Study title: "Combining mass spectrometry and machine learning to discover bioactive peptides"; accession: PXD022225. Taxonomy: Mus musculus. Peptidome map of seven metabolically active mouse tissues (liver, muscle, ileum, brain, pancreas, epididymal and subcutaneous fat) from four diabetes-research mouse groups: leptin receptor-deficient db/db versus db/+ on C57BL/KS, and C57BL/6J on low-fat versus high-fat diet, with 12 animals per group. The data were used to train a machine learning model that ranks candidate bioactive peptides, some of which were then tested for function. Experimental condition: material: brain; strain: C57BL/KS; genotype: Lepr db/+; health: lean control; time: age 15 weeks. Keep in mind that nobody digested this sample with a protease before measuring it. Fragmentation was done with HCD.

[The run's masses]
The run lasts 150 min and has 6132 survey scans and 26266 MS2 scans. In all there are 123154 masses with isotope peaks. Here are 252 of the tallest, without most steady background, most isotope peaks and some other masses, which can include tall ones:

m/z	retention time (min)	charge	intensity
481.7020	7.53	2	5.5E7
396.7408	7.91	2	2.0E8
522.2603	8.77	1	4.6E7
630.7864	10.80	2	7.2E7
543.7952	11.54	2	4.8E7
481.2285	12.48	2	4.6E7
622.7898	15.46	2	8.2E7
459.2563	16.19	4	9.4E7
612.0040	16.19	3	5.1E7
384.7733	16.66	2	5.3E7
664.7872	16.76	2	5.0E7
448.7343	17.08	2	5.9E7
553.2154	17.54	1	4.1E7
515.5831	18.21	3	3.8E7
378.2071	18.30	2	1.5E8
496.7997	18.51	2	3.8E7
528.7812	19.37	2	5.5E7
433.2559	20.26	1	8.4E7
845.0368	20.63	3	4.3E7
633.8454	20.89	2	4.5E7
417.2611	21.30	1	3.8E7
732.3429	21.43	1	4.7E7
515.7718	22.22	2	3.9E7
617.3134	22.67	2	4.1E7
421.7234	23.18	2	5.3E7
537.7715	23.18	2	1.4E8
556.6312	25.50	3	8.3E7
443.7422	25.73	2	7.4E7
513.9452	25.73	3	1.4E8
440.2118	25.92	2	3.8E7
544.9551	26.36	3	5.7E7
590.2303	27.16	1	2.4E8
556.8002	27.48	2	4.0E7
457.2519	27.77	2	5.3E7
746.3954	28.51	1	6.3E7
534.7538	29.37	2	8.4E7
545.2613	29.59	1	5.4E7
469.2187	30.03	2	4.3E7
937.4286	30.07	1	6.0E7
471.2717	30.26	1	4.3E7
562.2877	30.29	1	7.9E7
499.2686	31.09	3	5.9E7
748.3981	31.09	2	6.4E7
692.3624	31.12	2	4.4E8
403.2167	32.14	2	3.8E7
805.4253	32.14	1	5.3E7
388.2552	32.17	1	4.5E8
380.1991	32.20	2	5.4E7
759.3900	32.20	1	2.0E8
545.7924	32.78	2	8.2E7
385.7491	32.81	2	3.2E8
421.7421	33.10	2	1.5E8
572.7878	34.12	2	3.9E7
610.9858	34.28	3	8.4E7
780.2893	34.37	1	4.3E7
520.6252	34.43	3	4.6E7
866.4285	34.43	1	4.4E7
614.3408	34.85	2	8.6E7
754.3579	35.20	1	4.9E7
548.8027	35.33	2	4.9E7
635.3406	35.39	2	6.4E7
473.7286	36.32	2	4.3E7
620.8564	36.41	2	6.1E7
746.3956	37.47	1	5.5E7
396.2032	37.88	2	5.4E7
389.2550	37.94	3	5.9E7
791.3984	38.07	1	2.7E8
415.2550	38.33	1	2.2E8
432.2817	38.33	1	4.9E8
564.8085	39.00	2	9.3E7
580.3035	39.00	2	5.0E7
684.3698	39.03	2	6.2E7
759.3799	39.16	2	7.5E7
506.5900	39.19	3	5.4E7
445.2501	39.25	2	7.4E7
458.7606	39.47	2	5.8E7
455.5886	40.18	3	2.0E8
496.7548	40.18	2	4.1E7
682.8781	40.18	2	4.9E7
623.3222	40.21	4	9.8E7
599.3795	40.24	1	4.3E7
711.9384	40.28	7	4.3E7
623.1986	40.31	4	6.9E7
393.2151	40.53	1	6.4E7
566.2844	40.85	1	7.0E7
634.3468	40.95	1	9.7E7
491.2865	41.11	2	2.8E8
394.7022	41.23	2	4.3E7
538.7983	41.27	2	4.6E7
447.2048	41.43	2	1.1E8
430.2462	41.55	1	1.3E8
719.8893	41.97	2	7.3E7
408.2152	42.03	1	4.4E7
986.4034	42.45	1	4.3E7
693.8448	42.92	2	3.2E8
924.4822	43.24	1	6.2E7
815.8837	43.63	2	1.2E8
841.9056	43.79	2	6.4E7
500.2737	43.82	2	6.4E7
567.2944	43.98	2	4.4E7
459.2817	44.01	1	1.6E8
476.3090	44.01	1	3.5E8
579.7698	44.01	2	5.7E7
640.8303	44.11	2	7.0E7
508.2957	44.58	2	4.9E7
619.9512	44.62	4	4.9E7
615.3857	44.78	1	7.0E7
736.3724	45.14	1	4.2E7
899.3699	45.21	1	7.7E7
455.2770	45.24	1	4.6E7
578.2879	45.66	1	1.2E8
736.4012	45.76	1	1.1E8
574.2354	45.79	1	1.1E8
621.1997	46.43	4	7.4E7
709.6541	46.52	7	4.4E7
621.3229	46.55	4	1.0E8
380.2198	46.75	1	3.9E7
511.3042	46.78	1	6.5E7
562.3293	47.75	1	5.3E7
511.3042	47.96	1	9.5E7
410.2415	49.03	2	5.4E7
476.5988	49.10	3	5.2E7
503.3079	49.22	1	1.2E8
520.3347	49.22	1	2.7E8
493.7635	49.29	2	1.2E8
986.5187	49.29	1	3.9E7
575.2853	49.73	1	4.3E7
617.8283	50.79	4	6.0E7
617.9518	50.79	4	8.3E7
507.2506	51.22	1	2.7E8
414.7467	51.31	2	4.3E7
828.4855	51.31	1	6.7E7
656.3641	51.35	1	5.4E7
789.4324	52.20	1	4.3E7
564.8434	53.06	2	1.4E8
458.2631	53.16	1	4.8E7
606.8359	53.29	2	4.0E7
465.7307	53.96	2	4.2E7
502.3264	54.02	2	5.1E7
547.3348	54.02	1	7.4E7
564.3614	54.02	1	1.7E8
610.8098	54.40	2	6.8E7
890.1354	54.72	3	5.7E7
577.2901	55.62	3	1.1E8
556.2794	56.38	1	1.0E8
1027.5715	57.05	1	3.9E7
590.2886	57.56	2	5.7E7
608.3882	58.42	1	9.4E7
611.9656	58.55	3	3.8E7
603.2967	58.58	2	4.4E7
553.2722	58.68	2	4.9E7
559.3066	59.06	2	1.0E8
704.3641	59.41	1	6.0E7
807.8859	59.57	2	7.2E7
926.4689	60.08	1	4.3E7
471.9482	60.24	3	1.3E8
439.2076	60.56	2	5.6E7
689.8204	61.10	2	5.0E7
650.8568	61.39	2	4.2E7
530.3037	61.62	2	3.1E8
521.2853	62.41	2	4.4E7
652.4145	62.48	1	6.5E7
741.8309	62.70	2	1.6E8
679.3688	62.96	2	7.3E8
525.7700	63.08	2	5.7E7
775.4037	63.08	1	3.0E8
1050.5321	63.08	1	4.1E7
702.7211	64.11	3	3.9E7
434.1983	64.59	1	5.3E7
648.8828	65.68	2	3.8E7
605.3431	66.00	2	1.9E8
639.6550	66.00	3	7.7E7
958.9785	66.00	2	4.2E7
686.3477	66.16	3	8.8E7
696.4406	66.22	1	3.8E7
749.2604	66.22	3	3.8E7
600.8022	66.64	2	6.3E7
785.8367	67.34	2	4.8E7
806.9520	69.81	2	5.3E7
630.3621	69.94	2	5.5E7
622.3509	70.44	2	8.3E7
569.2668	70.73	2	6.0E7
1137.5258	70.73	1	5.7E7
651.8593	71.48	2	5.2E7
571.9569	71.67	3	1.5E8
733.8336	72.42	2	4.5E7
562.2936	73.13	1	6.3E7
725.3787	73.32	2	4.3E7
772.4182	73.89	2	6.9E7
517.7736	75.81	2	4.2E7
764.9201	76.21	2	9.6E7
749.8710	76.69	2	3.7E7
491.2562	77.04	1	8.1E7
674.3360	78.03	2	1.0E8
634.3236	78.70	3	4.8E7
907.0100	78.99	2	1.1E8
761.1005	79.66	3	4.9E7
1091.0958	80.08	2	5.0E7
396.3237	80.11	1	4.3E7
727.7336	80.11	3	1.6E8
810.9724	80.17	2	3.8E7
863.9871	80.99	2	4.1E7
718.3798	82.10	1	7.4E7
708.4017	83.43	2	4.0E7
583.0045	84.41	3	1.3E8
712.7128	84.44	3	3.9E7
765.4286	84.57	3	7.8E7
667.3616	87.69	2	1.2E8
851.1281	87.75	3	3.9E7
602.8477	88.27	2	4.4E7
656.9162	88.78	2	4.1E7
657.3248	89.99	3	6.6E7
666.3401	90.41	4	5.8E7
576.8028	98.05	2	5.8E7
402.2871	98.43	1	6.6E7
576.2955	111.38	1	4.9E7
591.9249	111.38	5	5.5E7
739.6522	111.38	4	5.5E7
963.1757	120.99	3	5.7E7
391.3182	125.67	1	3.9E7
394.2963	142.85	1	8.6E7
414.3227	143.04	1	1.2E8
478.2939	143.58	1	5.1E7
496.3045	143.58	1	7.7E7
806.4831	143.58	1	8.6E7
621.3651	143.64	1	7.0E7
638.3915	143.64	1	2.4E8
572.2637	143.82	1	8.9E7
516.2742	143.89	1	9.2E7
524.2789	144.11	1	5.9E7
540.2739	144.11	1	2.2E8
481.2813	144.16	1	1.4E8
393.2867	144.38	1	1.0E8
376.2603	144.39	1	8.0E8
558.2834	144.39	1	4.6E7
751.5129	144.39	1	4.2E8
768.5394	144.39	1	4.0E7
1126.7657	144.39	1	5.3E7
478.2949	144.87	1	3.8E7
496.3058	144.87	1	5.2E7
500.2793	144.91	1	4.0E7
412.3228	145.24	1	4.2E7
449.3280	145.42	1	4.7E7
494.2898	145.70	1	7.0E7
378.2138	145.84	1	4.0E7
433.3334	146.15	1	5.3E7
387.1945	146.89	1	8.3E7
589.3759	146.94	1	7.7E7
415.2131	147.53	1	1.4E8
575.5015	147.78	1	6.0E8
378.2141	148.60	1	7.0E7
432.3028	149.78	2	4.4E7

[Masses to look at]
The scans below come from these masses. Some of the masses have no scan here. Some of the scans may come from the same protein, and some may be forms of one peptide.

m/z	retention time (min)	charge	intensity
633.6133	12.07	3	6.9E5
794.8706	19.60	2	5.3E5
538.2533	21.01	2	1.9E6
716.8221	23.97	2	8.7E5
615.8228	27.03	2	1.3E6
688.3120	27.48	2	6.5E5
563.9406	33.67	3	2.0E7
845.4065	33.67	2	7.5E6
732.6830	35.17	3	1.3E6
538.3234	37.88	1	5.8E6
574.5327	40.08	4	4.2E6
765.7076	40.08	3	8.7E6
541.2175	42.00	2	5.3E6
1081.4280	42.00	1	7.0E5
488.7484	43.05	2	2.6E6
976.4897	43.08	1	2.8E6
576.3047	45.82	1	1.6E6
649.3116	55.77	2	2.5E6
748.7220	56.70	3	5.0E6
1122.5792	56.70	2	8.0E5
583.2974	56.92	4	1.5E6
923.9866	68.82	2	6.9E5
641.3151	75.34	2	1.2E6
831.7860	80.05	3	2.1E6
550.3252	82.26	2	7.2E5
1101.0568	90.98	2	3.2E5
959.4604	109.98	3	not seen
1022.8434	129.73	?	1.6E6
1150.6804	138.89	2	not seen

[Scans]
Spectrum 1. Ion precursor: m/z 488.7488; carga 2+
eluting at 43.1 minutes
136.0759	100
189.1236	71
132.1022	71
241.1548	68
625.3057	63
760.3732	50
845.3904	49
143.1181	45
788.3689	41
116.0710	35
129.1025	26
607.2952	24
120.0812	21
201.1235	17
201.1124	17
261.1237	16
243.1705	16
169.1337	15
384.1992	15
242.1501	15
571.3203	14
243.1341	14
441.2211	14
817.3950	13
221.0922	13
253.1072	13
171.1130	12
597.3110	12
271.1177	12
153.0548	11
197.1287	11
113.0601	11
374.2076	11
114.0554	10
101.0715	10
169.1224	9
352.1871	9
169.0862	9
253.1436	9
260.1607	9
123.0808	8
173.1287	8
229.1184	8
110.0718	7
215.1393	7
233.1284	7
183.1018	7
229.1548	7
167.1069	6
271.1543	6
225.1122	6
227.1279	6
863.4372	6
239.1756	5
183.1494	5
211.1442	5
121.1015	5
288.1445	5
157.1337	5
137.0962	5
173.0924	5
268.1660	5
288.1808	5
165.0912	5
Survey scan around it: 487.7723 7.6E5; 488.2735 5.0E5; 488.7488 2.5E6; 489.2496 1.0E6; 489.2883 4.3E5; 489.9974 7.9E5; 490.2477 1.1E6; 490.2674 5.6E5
Assigned peaks:
* 136.0759 = immonium Y
* 189.1236 = y2+
* 132.1022 = y1+
* 625.3057 = b6+
* 760.3732 = a7+
* 845.3904 = b8+
* 788.3689 = b7+
* 607.2952 = b6-H2O+
* 261.1237 = b5-NH3++
* 384.1992 = b3+
* 441.2211 = b4+
* 817.3950 = a8+
* 221.0922 = internal-YG
* 171.1130 = y2-H2O+
* 597.3110 = a6+
* 114.0554 = b1+
* 352.1871 = y3+
* 863.4372 = y8+
Peptide matches: {"(ac)-ANRGPSYGL": "confident"}

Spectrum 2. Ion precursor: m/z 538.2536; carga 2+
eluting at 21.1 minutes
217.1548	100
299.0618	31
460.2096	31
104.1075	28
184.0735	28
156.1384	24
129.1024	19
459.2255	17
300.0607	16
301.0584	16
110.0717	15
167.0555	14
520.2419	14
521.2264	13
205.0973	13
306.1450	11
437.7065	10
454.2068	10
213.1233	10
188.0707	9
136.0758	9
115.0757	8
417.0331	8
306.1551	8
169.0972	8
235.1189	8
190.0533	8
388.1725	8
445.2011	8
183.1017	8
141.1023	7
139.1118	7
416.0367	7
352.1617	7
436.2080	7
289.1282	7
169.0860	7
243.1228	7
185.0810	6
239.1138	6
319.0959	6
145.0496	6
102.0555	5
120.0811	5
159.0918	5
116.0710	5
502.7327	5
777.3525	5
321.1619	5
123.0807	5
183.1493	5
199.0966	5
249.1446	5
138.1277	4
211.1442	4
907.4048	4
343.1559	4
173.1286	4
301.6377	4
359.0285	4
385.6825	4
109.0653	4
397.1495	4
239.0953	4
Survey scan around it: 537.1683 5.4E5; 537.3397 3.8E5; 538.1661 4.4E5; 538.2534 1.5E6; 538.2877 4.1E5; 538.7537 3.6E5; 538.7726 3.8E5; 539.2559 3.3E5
Assigned peaks:
* 110.0717 = immonium H
* 205.0973 = y1+
* 306.1450 = y2+
* 454.2068 = y7++
* 306.1551 = b3+
* 169.0972 = b2+
* 445.2011 = y7-H2O++
* 141.1023 = a2+
* 436.2080 = b8++
* 102.0555 = immonium E
* 159.0918 = immonium W
* 502.7327 = y8++
* 321.1619 = b6++
* 907.4048 = y7+
* 385.6825 = b7++
Peptide matches: {"APHTPHETW": "confident"}

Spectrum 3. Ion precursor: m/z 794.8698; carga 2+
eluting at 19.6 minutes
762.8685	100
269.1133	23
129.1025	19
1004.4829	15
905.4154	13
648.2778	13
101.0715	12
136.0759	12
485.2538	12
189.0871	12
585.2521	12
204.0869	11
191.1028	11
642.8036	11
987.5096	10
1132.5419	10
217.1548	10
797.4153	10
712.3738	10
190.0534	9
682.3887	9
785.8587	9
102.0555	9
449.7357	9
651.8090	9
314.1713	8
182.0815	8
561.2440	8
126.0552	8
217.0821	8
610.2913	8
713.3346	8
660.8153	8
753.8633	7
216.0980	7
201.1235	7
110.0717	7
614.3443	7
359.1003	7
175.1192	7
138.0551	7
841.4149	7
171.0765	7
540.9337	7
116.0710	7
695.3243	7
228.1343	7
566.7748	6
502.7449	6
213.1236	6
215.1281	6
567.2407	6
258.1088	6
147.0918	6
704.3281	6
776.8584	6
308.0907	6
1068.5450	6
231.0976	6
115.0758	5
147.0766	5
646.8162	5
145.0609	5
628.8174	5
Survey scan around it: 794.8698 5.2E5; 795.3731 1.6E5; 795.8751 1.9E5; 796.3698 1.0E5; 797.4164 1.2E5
Assigned peaks:
* 762.8685 = p-CH4SO++
* 269.1133 = y2+
* 1004.4829 = b8+
* 905.4154 = b7+
* 648.2778 = b5+
* 101.0715 = immonium Q
* 136.0759 = immonium Y
* 585.2521 = y5+
* 1132.5419 = b9+
* 712.3738 = b6-CH4SO+
* 190.0534 = b1+
* 785.8587 = p-H2O++
* 102.0555 = immonium E
* 651.8090 = b11-H2O++
* 182.0815 = y1+
* 561.2440 = b4+
* 610.2913 = b10++
* 660.8153 = b11++
* 841.4149 = b7-CH4SO+
* 695.3243 = b12-H2O++
* 566.7748 = b9++
* 502.7449 = b8++
* 567.2407 = y5-H2O+
* 704.3281 = b12++
* 1068.5450 = b9-CH4SO+
Peptide matches: {"(ac)-M(ox)RNTSKEVQSTSY": "confident"}

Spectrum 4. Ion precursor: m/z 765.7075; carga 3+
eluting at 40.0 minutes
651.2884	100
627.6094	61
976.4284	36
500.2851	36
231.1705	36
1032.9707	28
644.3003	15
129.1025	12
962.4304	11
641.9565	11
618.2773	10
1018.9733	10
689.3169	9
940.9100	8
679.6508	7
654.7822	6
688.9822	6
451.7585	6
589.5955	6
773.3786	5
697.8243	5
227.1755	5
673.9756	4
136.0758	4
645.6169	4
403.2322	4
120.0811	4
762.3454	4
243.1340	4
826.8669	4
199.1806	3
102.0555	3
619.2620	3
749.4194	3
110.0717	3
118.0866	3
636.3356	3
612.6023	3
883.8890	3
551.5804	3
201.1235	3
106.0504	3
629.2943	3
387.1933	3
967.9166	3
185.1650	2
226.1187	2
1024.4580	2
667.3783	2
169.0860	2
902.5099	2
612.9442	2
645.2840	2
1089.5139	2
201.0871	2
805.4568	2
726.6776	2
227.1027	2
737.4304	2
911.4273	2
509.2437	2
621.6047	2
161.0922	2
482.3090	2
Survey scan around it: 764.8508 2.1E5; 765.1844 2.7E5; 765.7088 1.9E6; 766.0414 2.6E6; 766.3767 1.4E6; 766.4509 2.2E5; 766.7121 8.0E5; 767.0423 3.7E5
Assigned peaks:
* 976.4284 = b19++
* 231.1705 = y2+
* 1032.9707 = b20++
* 644.3003 = b6+
* 689.3169 = b13-NH3++
* 940.9100 = b18++
* 697.8243 = b13++
* 762.3454 = b14++
* 826.8669 = b15++
* 102.0555 = immonium E
* 110.0717 = immonium H
* 118.0866 = y1+
* 883.8890 = b17++
* 201.1235 = a2+
* 629.2943 = b12++
* 967.9166 = b19-NH3++
* 1024.4580 = b20-NH3++
* 1089.5139 = b21++
Peptide matches: {"DLGRSDAREGAEHEEGGNAILV": "fairly confident"}

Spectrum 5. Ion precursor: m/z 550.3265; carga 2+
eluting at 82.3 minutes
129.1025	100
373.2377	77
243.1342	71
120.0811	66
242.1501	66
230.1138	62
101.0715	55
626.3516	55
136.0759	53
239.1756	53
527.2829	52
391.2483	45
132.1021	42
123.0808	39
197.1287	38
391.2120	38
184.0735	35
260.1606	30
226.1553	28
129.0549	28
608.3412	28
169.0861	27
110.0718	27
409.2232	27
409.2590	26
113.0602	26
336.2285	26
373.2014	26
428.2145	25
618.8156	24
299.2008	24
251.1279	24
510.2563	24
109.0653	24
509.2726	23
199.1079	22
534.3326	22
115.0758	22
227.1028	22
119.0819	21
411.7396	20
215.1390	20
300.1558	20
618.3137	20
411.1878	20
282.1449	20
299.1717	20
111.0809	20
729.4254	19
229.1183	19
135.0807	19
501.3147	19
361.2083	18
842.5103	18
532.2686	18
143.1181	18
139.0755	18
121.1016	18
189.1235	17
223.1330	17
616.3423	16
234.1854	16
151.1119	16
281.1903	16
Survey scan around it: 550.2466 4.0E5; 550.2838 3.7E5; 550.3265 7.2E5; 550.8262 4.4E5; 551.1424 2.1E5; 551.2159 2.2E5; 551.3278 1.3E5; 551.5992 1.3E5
Assigned peaks:
* 243.1342 = y2-NH3+
* 242.1501 = y2-H2O+
* 101.0715 = a1+
* 626.3516 = b6+
* 527.2829 = b5+
* 132.1021 = y1+
* 260.1606 = y2+
* 608.3412 = b6-H2O+
* 428.2145 = b4+
* 510.2563 = b5-NH3+
* 509.2726 = b5-H2O+
* 300.1558 = internal-AVE
* 411.1878 = b4-NH3+
* 282.1449 = b3-NH3+
* 299.1717 = b3+
* 361.2083 = y3+
Peptide matches: {"QAVEVVLTQL": "confident"}

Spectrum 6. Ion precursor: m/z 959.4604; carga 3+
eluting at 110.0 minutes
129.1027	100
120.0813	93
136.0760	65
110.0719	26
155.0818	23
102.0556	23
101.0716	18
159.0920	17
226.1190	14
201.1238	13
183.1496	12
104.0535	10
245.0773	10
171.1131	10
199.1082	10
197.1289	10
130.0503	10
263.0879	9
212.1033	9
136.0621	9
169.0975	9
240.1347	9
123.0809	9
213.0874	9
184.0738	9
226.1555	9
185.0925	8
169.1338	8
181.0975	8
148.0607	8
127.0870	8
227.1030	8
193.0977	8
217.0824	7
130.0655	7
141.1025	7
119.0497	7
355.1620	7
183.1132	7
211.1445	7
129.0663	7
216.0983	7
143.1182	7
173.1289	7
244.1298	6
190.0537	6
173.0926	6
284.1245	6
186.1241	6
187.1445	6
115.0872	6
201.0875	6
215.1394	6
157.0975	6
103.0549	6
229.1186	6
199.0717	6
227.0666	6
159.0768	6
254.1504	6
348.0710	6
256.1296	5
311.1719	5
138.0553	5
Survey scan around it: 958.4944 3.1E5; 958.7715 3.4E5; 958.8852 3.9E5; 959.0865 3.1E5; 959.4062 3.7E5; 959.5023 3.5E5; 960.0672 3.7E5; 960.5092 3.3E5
Assigned peaks: no assignments
Peptide matches: no peptide assigned

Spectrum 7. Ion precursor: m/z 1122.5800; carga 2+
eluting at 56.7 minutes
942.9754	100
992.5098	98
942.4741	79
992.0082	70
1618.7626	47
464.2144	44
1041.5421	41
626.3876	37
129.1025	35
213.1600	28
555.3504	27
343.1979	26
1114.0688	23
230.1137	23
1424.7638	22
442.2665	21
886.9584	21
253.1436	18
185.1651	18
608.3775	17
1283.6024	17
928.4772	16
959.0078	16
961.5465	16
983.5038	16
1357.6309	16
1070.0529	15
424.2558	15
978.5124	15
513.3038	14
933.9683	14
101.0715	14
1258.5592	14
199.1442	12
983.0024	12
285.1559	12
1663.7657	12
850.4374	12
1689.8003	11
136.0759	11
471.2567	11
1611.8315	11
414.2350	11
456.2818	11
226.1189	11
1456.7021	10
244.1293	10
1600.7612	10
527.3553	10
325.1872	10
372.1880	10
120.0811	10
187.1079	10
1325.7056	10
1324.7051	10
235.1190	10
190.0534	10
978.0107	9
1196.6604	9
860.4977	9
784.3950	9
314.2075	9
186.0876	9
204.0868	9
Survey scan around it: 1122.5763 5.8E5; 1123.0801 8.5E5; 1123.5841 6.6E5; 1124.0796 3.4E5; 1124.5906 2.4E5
Assigned peaks:
* 942.9754 = b17++ isotope
* 992.5098 = b18++ isotope
* 942.4741 = b17++
* 992.0082 = b18++
* 1618.7626 = y15+
* 1041.5421 = b19++
* 626.3876 = b6+
* 213.1600 = b2+
* 555.3504 = b5+
* 343.1979 = y4-H2O+
* 1114.0688 = p-NH3++
* 230.1137 = internal-TQ
* 442.2665 = b4+
* 185.1651 = a2+
* 608.3775 = b6-H2O+
* 1283.6024 = y12+
* 961.5465 = b9+
* 983.5038 = b18-NH3++
* 1070.0529 = b20++
* 424.2558 = b4-H2O+
* 933.9683 = b17-NH3++
* 101.0715 = immonium Q
* 199.1442 = internal-VV
* 983.0024 = b18-H2O++
* 285.1559 = internal-GQV
* 1689.8003 = y16+
* 471.2567 = y5-H2O+
* 1611.8315 = b14+
* 414.2350 = internal-TQLA
* 456.2818 = internal-LTQL
* 244.1293 = y3-H2O+
* 1600.7612 = y15-H2O+
* 527.3553 = a5+
* 372.1880 = internal-SGQV
* 1325.7056 = b12+ isotope
* 1324.7051 = b12+
* 235.1190 = internal-PH
* 860.4977 = b8+
* 314.2075 = b3+
* 186.0876 = internal-GQ
Peptide matches: {"VLTQLAPHTPHETWSGQVVGS": "confident"}

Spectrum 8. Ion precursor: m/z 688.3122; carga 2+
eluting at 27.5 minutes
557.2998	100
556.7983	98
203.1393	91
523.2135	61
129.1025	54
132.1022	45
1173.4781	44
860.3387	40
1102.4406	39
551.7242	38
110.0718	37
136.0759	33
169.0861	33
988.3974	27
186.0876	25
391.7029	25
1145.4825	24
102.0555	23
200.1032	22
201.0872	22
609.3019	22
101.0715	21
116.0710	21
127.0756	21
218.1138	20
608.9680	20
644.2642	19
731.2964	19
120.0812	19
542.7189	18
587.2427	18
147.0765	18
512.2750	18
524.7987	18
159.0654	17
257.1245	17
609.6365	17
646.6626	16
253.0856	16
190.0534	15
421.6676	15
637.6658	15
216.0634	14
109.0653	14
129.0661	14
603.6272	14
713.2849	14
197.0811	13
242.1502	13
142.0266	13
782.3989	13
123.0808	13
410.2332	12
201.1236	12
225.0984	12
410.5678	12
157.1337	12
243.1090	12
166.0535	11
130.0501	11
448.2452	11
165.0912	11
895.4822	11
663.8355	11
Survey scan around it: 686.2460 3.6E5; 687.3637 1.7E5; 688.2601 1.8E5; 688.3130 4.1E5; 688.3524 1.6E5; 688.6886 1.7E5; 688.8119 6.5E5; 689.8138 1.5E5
Assigned peaks:
* 203.1393 = y2+
* 523.2135 = b10++
* 132.1022 = y1+
* 1173.4781 = b12+
* 860.3387 = b8+
* 1102.4406 = b11+
* 551.7242 = b11++
* 988.3974 = b9+
* 186.0876 = internal-GGA
* 1145.4825 = a12+
* 102.0555 = immonium E
* 200.1032 = internal-GAA
* 201.0872 = a2+
* 101.0715 = immonium Q
* 644.2642 = b6+
* 731.2964 = b7+
* 542.7189 = b11-H2O++
* 587.2427 = b5+
* 257.1245 = internal-GGAA
* 421.6676 = b8-H2O++
* 713.2849 = b7-H2O+
* 243.1090 = internal-QGG
Peptide matches: {"(ac)-ADRDSGSEQGGAAL": "confident"}

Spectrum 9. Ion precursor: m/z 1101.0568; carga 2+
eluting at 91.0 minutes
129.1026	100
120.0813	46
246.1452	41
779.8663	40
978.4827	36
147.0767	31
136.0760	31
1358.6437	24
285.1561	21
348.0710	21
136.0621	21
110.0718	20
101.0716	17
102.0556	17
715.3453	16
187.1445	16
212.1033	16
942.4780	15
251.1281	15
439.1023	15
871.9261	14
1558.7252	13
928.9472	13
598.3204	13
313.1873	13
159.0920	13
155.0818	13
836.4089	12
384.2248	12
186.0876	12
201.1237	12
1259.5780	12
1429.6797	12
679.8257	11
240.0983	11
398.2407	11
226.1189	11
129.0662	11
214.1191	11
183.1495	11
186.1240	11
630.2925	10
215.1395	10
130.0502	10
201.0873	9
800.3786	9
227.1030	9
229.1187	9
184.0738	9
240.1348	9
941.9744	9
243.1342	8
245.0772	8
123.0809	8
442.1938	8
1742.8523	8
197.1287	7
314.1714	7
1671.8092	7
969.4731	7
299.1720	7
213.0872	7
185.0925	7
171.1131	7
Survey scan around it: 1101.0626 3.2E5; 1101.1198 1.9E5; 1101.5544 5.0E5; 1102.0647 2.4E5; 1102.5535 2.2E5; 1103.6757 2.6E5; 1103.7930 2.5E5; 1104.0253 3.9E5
Assigned peaks:
* 246.1452 = y2+
* 779.8663 = b15++
* 978.4827 = b19++
* 147.0767 = y1+
* 1358.6437 = b13+
* 285.1561 = a3+
* 101.0716 = immonium Q
* 102.0556 = immonium E
* 715.3453 = b14++
* 212.1033 = b2+
* 871.9261 = b17++
* 1558.7252 = b15+
* 928.9472 = b18++
* 313.1873 = internal-NVV
* 836.4089 = b16++
* 384.2248 = internal-ANVV
* 1259.5780 = b12+
* 1429.6797 = b14+
* 679.8257 = b13++
* 398.2407 = internal-IANV
* 129.0662 = y1-H2O+
* 630.2925 = b12++
* 130.0502 = y1-NH3+
* 800.3786 = b7+
* 229.1187 = y2-NH3+
* 442.1938 = b4+
* 1742.8523 = b17+
* 314.1714 = internal-AEI
* 1671.8092 = b16+
* 969.4731 = b19-H2O++
* 299.1720 = internal-IAN
Peptide matches: {"NPTEKTESGSDLVAEIANVVQ": "confident"}

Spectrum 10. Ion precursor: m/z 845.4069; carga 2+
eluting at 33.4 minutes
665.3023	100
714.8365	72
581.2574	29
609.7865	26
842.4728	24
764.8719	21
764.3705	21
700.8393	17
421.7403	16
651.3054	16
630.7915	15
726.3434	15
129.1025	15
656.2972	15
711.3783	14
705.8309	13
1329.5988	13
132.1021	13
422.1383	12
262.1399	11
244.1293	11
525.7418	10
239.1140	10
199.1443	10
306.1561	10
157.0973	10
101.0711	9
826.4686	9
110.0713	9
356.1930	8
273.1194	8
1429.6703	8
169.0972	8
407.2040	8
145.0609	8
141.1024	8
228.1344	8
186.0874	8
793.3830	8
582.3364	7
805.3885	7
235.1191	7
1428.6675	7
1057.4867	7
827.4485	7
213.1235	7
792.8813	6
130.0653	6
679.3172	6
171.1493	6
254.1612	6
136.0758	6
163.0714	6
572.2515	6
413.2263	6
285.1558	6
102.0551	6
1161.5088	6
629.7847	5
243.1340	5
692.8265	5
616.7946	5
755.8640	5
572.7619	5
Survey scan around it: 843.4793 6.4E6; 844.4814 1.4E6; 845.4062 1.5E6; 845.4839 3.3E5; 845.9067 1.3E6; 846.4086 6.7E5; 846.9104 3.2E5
Against scan 7, this peptide measures about 554.35 Da lighter. Moved by the same mass, divided by the ion's charge: that scan's b8+ to 306.1561 (b3+ here), b9+ to 407.2040 (b4+ here), b14+ to 1057.4867 (b9+ here), b17++ to 665.3023 (b12++ here), b18++ to 714.8365 (b13++ here).
Assigned peaks:
* 665.3023 = b12++
* 714.8365 = b13++
* 764.8719 = b14++ isotope
* 764.3705 = b14++
* 129.1025 = internal-VG-CO
* 656.2972 = b12-H2O++
* 705.8309 = b13-H2O++
* 1329.5988 = b12+
* 262.1399 = y3+
* 244.1293 = y3-H2O+
* 239.1140 = internal-HT
* 199.1443 = internal-VV
* 306.1561 = b3+
* 157.0973 = internal-VG
* 101.0711 = immonium Q
* 110.0713 = immonium H
* 273.1194 = internal-SGQ
* 1429.6703 = b13+ isotope
* 169.0972 = b2+
* 407.2040 = b4+
* 145.0609 = y2-H2O+
* 141.1024 = a2+
* 228.1344 = internal-QV
* 186.0874 = internal-GQ
* 793.3830 = b15++ isotope
* 235.1191 = internal-PH
* 1428.6675 = b13+
* 1057.4867 = b9+
* 792.8813 = b15++
* 171.1493 = internal-VV-CO
* 163.0714 = y2+
* 285.1558 = internal-GQV
* 102.0551 = immonium E
* 692.8265 = y13++
* 755.8640 = b14-NH3++
* 572.7619 = b10++
Peptide matches: {"APHTPHETWSGQVVGS": "confident"}

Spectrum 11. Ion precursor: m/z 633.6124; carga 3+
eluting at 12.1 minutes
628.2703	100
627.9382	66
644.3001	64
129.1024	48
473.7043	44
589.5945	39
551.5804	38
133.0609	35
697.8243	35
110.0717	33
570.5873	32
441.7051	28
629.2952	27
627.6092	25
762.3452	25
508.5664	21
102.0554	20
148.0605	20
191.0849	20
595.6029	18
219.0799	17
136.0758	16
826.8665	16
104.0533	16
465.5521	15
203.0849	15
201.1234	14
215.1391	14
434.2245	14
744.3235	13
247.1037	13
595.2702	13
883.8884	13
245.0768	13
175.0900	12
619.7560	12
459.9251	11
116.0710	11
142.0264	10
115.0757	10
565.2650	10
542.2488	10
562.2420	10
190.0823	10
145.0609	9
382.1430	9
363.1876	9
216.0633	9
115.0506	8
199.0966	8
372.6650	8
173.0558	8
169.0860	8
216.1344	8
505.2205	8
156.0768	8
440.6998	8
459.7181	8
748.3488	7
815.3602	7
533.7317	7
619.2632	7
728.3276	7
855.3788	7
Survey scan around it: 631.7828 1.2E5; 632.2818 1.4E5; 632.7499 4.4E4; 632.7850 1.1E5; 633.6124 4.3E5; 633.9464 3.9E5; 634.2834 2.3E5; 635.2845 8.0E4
Compared with scan 4, this peptide measures about 396.29 Da lighter. Recurring here: that scan's b6+, b12++, b13++, b14++, b15++ and b17++.
Assigned peaks:
* 628.2703 = y12++
* 627.9382 = p-NH3+++
* 644.3001 = b6+
* 133.0609 = y1+
* 697.8243 = b13++
* 110.0717 = immonium H
* 629.2952 = b12++
* 627.6092 = p-H2O+++
* 762.3452 = b14++
* 102.0554 = immonium E
* 595.6029 = y17+++ isotope
* 826.8665 = b15++
* 201.1234 = a2+
* 247.1037 = y3+
* 595.2702 = y17+++
* 883.8884 = b17++
* 619.7560 = y12-NH3++
* 190.0823 = y2+
* 115.0506 = y1-H2O+
* 173.0558 = y2-NH3+
* 619.2632 = y12-H2O++
* 855.3788 = b16++
Peptide matches: {"DLGRSDAREGAEHEEGGN": "fairly confident"}

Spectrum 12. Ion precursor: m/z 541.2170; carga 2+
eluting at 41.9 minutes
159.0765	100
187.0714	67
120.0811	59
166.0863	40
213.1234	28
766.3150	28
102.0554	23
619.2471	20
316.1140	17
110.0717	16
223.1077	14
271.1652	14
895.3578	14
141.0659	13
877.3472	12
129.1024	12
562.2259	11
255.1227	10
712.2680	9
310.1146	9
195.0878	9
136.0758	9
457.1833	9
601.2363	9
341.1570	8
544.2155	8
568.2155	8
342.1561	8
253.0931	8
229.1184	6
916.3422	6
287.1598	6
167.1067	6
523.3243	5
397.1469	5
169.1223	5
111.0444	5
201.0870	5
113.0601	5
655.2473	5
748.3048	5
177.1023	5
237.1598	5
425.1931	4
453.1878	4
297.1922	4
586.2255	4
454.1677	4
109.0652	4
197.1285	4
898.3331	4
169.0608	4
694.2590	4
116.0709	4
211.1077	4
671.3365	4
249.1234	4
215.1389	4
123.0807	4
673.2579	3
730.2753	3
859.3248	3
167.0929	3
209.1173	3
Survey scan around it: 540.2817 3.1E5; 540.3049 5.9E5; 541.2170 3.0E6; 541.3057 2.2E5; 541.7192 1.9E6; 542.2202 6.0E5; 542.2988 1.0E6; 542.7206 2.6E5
Assigned peaks:
* 159.0765 = a2+
* 187.0714 = b2+
* 120.0811 = immonium F
* 166.0863 = y1+
* 766.3150 = y7+
* 102.0554 = immonium E
* 619.2471 = y6+
* 316.1140 = b3+
* 110.0717 = immonium H
* 223.1077 = y2+
* 895.3578 = y8+
* 877.3472 = y8-H2O+
* 562.2259 = y5+
* 310.1146 = internal-GHD
* 195.0878 = internal-GH
* 457.1833 = internal-FGHD
* 601.2363 = y6-H2O+
* 544.2155 = y5-H2O+
* 342.1561 = internal-FGH
* 253.0931 = internal-HD
* 916.3422 = b9+
* 397.1469 = internal-GHDS
* 201.0870 = internal-AE
* 748.3048 = y7-H2O+
* 898.3331 = b9-H2O+
* 169.0608 = b2-H2O+
* 859.3248 = b8+
* 167.0929 = internal-GH-CO
Peptide matches: {"DAEFGHDSGF": "confident"}

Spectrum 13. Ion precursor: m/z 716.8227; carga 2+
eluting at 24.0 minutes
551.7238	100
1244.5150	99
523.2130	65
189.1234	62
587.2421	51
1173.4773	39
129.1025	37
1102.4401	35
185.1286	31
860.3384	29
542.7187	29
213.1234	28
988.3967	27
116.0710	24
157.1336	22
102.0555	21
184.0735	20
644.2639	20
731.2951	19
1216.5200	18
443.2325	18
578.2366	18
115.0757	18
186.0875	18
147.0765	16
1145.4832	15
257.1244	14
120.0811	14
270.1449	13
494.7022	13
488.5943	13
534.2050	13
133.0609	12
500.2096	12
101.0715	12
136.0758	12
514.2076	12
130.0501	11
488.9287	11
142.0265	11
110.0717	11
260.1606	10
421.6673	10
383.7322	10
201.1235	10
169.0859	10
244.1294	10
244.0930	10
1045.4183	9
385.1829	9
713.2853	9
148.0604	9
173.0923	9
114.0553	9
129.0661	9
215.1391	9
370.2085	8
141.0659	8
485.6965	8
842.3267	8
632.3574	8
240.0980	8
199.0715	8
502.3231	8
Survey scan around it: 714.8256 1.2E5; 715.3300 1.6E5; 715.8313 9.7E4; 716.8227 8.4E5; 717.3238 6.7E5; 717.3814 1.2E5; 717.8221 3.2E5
Relative to scan 8, this peptide measures about 57.02 Da heavier. Shared peaks include scan 8's b6+, b7+, b8+, b9+, b10++, b11+, b11++ and b12+. Moved by the same mass: that scan's y1+ to 189.1234 (y2+ here), y2+ to 260.1606 (y3+ here).
Assigned peaks:
* 551.7238 = b11++
* 1244.5150 = b13+
* 523.2130 = b10++
* 189.1234 = y2+
* 587.2421 = b5+
* 1173.4773 = b12+
* 1102.4401 = b11+
* 185.1286 = internal-AL
* 860.3384 = b8+
* 542.7187 = b11-H2O++
* 988.3967 = b9+
* 157.1336 = internal-AL-CO
* 102.0555 = immonium E
* 644.2639 = b6+
* 731.2951 = b7+
* 1216.5200 = a13+
* 578.2366 = b12-H2O++
* 186.0875 = internal-QG
* 1145.4832 = a12+
* 257.1244 = internal-GGAA
* 494.7022 = b9++
* 500.2096 = b4+
* 101.0715 = immonium Q
* 514.2076 = b10-H2O++
* 260.1606 = y3+
* 421.6673 = b8-H2O++
* 1045.4183 = b10+
* 385.1829 = b3+
* 713.2853 = b7-H2O+
* 114.0553 = b1+
* 129.0661 = internal-GA
* 485.6965 = b9-H2O++
* 842.3267 = b8-H2O+
Peptide matches: {"(ac)-ADRDSGSEQGGAALG": "confident"}

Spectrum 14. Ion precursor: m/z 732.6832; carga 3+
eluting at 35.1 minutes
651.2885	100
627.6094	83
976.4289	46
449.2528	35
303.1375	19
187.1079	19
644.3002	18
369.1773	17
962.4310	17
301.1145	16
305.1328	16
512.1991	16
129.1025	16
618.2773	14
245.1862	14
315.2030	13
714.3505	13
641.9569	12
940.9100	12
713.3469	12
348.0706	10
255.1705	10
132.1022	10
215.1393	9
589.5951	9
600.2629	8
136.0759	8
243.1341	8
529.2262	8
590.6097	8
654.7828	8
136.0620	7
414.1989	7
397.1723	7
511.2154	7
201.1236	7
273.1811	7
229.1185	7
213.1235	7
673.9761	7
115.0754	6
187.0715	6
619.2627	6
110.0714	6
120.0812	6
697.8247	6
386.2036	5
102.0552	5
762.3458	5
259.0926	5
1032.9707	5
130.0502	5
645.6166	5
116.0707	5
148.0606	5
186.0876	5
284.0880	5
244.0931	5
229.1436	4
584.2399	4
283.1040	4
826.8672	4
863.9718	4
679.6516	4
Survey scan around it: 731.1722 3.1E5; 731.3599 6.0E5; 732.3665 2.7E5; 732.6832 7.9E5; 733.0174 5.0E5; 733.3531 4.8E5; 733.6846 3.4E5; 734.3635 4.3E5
Against scan 4, this peptide measures about 99.07 Da lighter. The peaks in common include that scan's b6+, b13++, b14++, b15++, b18++, b19++ and b20++. Moved by the same mass: scan 4's y2+ to 132.1022 (y1+ here).
Assigned peaks:
* 976.4289 = b19++
* 644.3002 = b6+
* 245.1862 = y2+
* 940.9100 = b18++
* 132.1022 = y1+
* 654.7828 = y13-NH3++
* 201.1236 = a2+
* 229.1185 = b2+
* 110.0714 = immonium H
* 697.8247 = b13++
* 102.0552 = immonium E
* 762.3458 = b14++
* 1032.9707 = b20++
* 826.8672 = b15++
Peptide matches: {"DLGRSDAREGAEHEEGGNAIL": "fairly confident"}

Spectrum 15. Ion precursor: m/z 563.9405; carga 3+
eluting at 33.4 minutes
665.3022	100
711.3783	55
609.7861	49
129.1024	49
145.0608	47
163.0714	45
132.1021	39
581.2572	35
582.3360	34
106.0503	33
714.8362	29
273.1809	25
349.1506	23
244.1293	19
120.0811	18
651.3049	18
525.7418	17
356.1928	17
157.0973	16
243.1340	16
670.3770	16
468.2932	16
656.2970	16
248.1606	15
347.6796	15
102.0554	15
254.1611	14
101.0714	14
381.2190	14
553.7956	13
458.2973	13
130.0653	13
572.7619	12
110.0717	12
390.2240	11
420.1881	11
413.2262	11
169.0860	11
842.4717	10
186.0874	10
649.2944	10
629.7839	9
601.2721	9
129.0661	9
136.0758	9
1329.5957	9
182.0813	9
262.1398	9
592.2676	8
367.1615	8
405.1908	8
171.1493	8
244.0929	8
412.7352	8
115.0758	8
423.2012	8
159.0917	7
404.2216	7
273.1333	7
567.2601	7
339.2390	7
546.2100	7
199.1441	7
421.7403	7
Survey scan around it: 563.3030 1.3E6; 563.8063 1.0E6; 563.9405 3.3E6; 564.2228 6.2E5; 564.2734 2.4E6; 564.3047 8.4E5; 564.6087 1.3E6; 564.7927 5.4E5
The same neutral mass as scan 10, at another charge and at about the same time. Recurring here: scan 10's b10++, b12+, b12++, b13++, y2+ and y3+.
Assigned peaks:
* 665.3022 = b12++
* 145.0608 = y2-H2O+
* 163.0714 = y2+
* 106.0503 = y1+
* 714.8362 = b13++
* 244.1293 = y3-H2O+
* 656.2970 = b12-H2O++
* 102.0554 = immonium E
* 101.0714 = immonium Q
* 572.7619 = b10++
* 110.0717 = immonium H
* 601.2721 = b11++
* 1329.5957 = b12+
* 262.1398 = y3+
* 592.2676 = b11-H2O++
* 159.0917 = immonium W
Peptide matches: {"APHTPHETWSGQVVGS": "fairly confident"}

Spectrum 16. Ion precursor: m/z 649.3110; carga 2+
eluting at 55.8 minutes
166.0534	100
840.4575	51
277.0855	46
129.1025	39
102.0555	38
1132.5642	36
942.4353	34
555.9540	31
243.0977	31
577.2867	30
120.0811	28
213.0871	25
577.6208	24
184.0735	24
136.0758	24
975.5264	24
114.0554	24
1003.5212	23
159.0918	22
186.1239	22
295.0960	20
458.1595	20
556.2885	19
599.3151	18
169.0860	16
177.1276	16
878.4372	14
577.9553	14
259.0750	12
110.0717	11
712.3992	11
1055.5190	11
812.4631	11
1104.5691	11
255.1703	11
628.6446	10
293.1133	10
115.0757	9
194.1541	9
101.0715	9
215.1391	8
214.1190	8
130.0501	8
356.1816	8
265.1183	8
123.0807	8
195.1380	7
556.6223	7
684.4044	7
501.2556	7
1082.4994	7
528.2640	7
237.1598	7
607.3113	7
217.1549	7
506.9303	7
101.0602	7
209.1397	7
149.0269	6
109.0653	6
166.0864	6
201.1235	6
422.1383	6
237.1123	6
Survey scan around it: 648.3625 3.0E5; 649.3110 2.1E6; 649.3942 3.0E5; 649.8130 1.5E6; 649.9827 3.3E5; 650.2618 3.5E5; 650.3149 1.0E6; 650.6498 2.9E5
Assigned peaks:
* 166.0534 = y1+
* 840.4575 = b7+
* 277.0855 = y2-H2O+
* 102.0555 = immonium E
* 1132.5642 = b9+
* 942.4353 = y7+
* 243.0977 = b2+
* 136.0758 = immonium Y
* 975.5264 = a8+
* 114.0554 = b1+
* 1003.5212 = b8+
* 295.0960 = y2+
* 458.1595 = y3+
* 599.3151 = b5+
* 878.4372 = y7-CH4SO+
* 712.3992 = b6+
* 1055.5190 = y8+
* 812.4631 = a7+
* 1104.5691 = a9+
* 293.1133 = internal-YE
* 101.0715 = immonium Q
* 356.1816 = b3+
* 265.1183 = internal-YE-CO
* 684.4044 = a6+
* 528.2640 = y8++
* 201.1235 = internal-IS
Peptide matches: {"(ac)-AEISRIQYEM(ox)": "confident"}

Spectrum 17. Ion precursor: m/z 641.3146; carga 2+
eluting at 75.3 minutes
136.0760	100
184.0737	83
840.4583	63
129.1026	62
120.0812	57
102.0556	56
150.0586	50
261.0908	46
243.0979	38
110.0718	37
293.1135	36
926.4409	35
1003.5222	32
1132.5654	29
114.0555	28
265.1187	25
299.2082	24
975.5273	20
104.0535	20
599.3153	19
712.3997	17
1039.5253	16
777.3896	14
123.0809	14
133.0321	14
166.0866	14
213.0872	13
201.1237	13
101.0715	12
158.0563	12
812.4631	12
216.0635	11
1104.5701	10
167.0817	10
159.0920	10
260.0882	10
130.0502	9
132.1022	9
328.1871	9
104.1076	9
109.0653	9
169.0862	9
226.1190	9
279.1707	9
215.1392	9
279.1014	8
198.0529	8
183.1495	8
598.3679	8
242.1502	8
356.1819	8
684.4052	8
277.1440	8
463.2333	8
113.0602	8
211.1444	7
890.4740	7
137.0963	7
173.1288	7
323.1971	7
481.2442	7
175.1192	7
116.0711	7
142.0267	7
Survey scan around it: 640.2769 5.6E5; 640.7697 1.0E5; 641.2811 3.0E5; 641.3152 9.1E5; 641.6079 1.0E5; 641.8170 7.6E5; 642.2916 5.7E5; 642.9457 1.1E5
Compared with scan 16, this peptide measures about 15.99 Da lighter. The peaks in common include that scan's b1+, b2+, b3+, b5+, b6+, b7+, b8+ and b9+. Shifted by that mass: that scan's y1+ to 150.0586, y2+ to 279.1014, y7+ to 926.4409, y8+ to 1039.5253.
Assigned peaks:
* 136.0760 = immonium Y
* 840.4583 = b7+
* 102.0556 = immonium E
* 150.0586 = y1+
* 261.0908 = y2-H2O+
* 243.0979 = b2+
* 293.1135 = internal-YE
* 926.4409 = y7+
* 1003.5222 = b8+
* 1132.5654 = b9+
* 114.0555 = b1+
* 265.1187 = internal-YE-CO
* 975.5273 = a8+
* 104.0535 = immonium M
* 599.3153 = b5+
* 712.3997 = b6+
* 1039.5253 = y8+
* 201.1237 = internal-IS
* 101.0715 = immonium Q
* 812.4631 = a7+
* 1104.5701 = a9+
* 328.1871 = a3+
* 279.1014 = y2+
* 242.1502 = internal-IQ
* 356.1819 = b3+
* 684.4052 = a6+
* 173.1288 = internal-IS-CO
Peptide matches: {"(ac)-AEISRIQYEM": "confident"}

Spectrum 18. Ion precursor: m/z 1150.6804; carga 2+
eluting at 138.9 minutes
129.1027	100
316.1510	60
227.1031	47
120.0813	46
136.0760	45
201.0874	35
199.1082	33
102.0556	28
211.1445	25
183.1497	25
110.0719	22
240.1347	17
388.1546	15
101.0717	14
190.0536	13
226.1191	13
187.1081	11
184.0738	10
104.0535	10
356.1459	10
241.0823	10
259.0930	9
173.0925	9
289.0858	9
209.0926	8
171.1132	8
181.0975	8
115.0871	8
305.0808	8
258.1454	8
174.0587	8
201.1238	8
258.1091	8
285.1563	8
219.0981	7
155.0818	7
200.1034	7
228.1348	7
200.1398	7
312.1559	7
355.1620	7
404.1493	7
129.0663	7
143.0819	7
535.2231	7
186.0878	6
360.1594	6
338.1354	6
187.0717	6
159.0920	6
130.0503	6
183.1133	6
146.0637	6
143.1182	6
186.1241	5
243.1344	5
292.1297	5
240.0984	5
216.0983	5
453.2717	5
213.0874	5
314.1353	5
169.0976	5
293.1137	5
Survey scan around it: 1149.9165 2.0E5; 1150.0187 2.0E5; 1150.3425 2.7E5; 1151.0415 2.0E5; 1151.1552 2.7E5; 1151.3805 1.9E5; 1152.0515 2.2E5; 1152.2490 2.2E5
Assigned peaks: no assignments
Peptide matches: unassigned

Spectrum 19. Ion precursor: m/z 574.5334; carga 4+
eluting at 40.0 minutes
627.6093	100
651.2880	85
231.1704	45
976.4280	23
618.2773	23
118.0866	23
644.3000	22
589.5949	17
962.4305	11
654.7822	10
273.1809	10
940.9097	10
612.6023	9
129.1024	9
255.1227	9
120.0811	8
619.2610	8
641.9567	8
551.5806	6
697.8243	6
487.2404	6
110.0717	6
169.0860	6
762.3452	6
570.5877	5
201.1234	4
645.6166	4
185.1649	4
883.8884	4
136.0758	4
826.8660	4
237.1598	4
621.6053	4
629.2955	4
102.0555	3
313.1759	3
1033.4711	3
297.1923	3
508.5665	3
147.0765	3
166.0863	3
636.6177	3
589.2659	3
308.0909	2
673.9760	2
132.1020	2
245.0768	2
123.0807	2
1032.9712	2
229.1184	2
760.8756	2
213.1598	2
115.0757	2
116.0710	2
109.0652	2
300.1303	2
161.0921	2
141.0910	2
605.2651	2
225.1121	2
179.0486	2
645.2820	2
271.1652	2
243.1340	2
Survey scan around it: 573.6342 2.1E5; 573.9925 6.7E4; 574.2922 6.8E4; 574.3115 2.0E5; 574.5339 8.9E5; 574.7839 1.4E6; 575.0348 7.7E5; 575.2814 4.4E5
The same neutral mass as scan 4, in a different charge state and at about the same time. Recurring here: that scan's b14++, b15++, b17++, b18++, b19++, b20++, y1+ and y2+.
Assigned peaks:
* 627.6093 = b18+++
* 651.2880 = b19+++
* 231.1704 = y2+
* 976.4280 = b19++
* 118.0866 = y1+
* 644.3000 = b6+
* 589.5949 = b17+++
* 940.9097 = b18++
* 551.5806 = b15+++
* 697.8243 = b13++
* 110.0717 = immonium H
* 762.3452 = b14++
* 570.5877 = b16+++
* 201.1234 = a2+
* 883.8884 = b17++
* 826.8660 = b15++
* 629.2955 = b12++
* 102.0555 = immonium E
* 1033.4711 = b20++ isotope
* 508.5665 = b14+++
* 1032.9712 = b20++
* 229.1184 = b2+
* 213.1598 = y2-H2O+
* 300.1303 = internal-GGNA
Peptide matches: {"DLGRSDAREGAEHEEGGNAILV": "confident"}

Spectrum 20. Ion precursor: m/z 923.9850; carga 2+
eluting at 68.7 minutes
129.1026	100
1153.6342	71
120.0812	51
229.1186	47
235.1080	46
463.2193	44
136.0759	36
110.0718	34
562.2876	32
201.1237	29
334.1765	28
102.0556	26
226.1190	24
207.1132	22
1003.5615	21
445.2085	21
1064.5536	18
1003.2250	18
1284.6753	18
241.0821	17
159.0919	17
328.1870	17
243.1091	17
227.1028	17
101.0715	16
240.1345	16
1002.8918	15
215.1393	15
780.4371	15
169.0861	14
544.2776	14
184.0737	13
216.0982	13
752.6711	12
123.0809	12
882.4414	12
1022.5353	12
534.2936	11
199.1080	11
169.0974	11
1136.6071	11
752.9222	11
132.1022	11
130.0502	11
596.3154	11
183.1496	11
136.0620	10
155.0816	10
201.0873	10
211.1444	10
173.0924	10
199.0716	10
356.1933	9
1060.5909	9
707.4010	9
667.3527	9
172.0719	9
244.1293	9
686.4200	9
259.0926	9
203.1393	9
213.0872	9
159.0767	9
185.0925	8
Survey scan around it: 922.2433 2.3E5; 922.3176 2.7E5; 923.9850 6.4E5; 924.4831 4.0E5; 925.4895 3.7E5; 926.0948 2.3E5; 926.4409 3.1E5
Assigned peaks: no assignments
Peptide matches: no confident match
Part of the spectrum fits: SFVEVMPQNQKAIGNAL [z=2] - y1+ 132.1022, y2+ 203.1393, b2+ 235.1080, b3+ 334.1765, b4+ 463.2193, b5+ 562.2876, y7+ 686.4200, y11+ 1153.6342, y12+ 1284.6753

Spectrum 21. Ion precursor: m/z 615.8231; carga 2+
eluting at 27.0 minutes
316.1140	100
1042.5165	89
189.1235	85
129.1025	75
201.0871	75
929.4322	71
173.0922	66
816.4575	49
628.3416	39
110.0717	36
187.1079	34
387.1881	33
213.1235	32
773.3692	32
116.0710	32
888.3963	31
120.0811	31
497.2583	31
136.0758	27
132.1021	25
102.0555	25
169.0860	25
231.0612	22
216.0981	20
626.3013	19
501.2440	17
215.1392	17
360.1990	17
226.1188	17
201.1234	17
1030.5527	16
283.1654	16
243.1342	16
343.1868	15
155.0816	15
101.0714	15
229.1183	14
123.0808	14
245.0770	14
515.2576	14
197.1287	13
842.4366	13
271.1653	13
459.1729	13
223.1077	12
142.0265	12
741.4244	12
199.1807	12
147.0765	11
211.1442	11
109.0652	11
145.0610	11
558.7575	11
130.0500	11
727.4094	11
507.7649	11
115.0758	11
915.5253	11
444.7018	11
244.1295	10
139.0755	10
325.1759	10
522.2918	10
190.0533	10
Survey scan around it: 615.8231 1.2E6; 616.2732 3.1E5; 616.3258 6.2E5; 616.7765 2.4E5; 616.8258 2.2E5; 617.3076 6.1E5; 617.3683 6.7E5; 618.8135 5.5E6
Assigned peaks:
* 316.1140 = b3+
* 1042.5165 = b11+
* 189.1235 = y2+
* 201.0871 = b2+
* 929.4322 = b10+
* 173.0922 = a2+
* 816.4575 = y9+
* 102.0555 = immonium E
* 226.1188 = internal-VGS-H2O
* 1030.5527 = y11+
* 741.4244 = y8-H2O+
* 915.5253 = y10+
* 244.1295 = internal-VGS
Peptide matches: {"AEDVGSNKGAIIG": "fairly confident"}

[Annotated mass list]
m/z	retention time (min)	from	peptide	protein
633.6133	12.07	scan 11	DLGRSDAREGAEHEEGGN	Pam
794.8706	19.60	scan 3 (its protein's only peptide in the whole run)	(ac)-M(ox)RNTSKEVQSTSY	Gm11992 (rests on one peptide)
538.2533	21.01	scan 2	APHTPHETW	Csdc2
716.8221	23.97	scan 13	(ac)-ADRDSGSEQGGAALG	Pura
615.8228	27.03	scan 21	AEDVGSNKGAIIG	App
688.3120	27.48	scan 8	(ac)-ADRDSGSEQGGAAL	Pura
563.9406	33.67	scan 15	APHTPHETWSGQVVGS	Csdc2
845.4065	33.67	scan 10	APHTPHETWSGQVVGS	Csdc2
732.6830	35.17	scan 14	DLGRSDAREGAEHEEGGNAIL	Pam
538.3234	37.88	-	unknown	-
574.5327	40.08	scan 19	DLGRSDAREGAEHEEGGNAILV	Pam
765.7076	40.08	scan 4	DLGRSDAREGAEHEEGGNAILV	Pam
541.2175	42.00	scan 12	DAEFGHDSGF	App
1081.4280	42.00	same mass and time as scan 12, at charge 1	DAEFGHDSGF	App
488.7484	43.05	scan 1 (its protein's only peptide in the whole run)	(ac)-ANRGPSYGL	Tagln2 (or a close relative) (rests on one peptide)
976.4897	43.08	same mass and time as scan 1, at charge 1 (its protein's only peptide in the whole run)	(ac)-ANRGPSYGL	Tagln2 (or a close relative) (rests on one peptide)
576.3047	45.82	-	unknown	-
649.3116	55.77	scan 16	(ac)-AEISRIQYEM(ox)	Mff
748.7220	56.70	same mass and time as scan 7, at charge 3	VLTQLAPHTPHETWSGQVVGS	Csdc2
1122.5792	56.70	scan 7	VLTQLAPHTPHETWSGQVVGS	Csdc2
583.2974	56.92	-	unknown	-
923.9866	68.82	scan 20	unknown	-
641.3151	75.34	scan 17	(ac)-AEISRIQYEM	Mff
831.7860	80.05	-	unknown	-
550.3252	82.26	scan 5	QAVEVVLTQL	Csdc2
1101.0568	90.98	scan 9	NPTEKTESGSDLVAEIANVVQ	Pam
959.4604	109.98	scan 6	unknown	-
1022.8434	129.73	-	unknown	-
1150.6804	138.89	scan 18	unknown	-

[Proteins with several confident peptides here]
- Scans 2, 5, 7, 10 and 15: 4 peptides of Cold shock domain-containing protein C2 (Csdc2, Q91YQ3). These scans cover residues 129-154 of its 154 residues.
- Scans 4, 9, 11, 14 and 19: 4 peptides of Peptidyl-glycine alpha-amidating monooxygenase (Pam, P97467). These scans cover residues 415-435 and 438-459 of its 979 residues.
- Scans 8 and 13: 2 peptides of Transcriptional activator protein Pur-alpha (Pura, P42669). These scans cover residues 2-16 of its 321 residues.
- Scans 12 and 21: 2 peptides of Amyloid-beta precursor protein (App, P12023). These scans cover residues 672-681 and 692-704 of its 770 residues.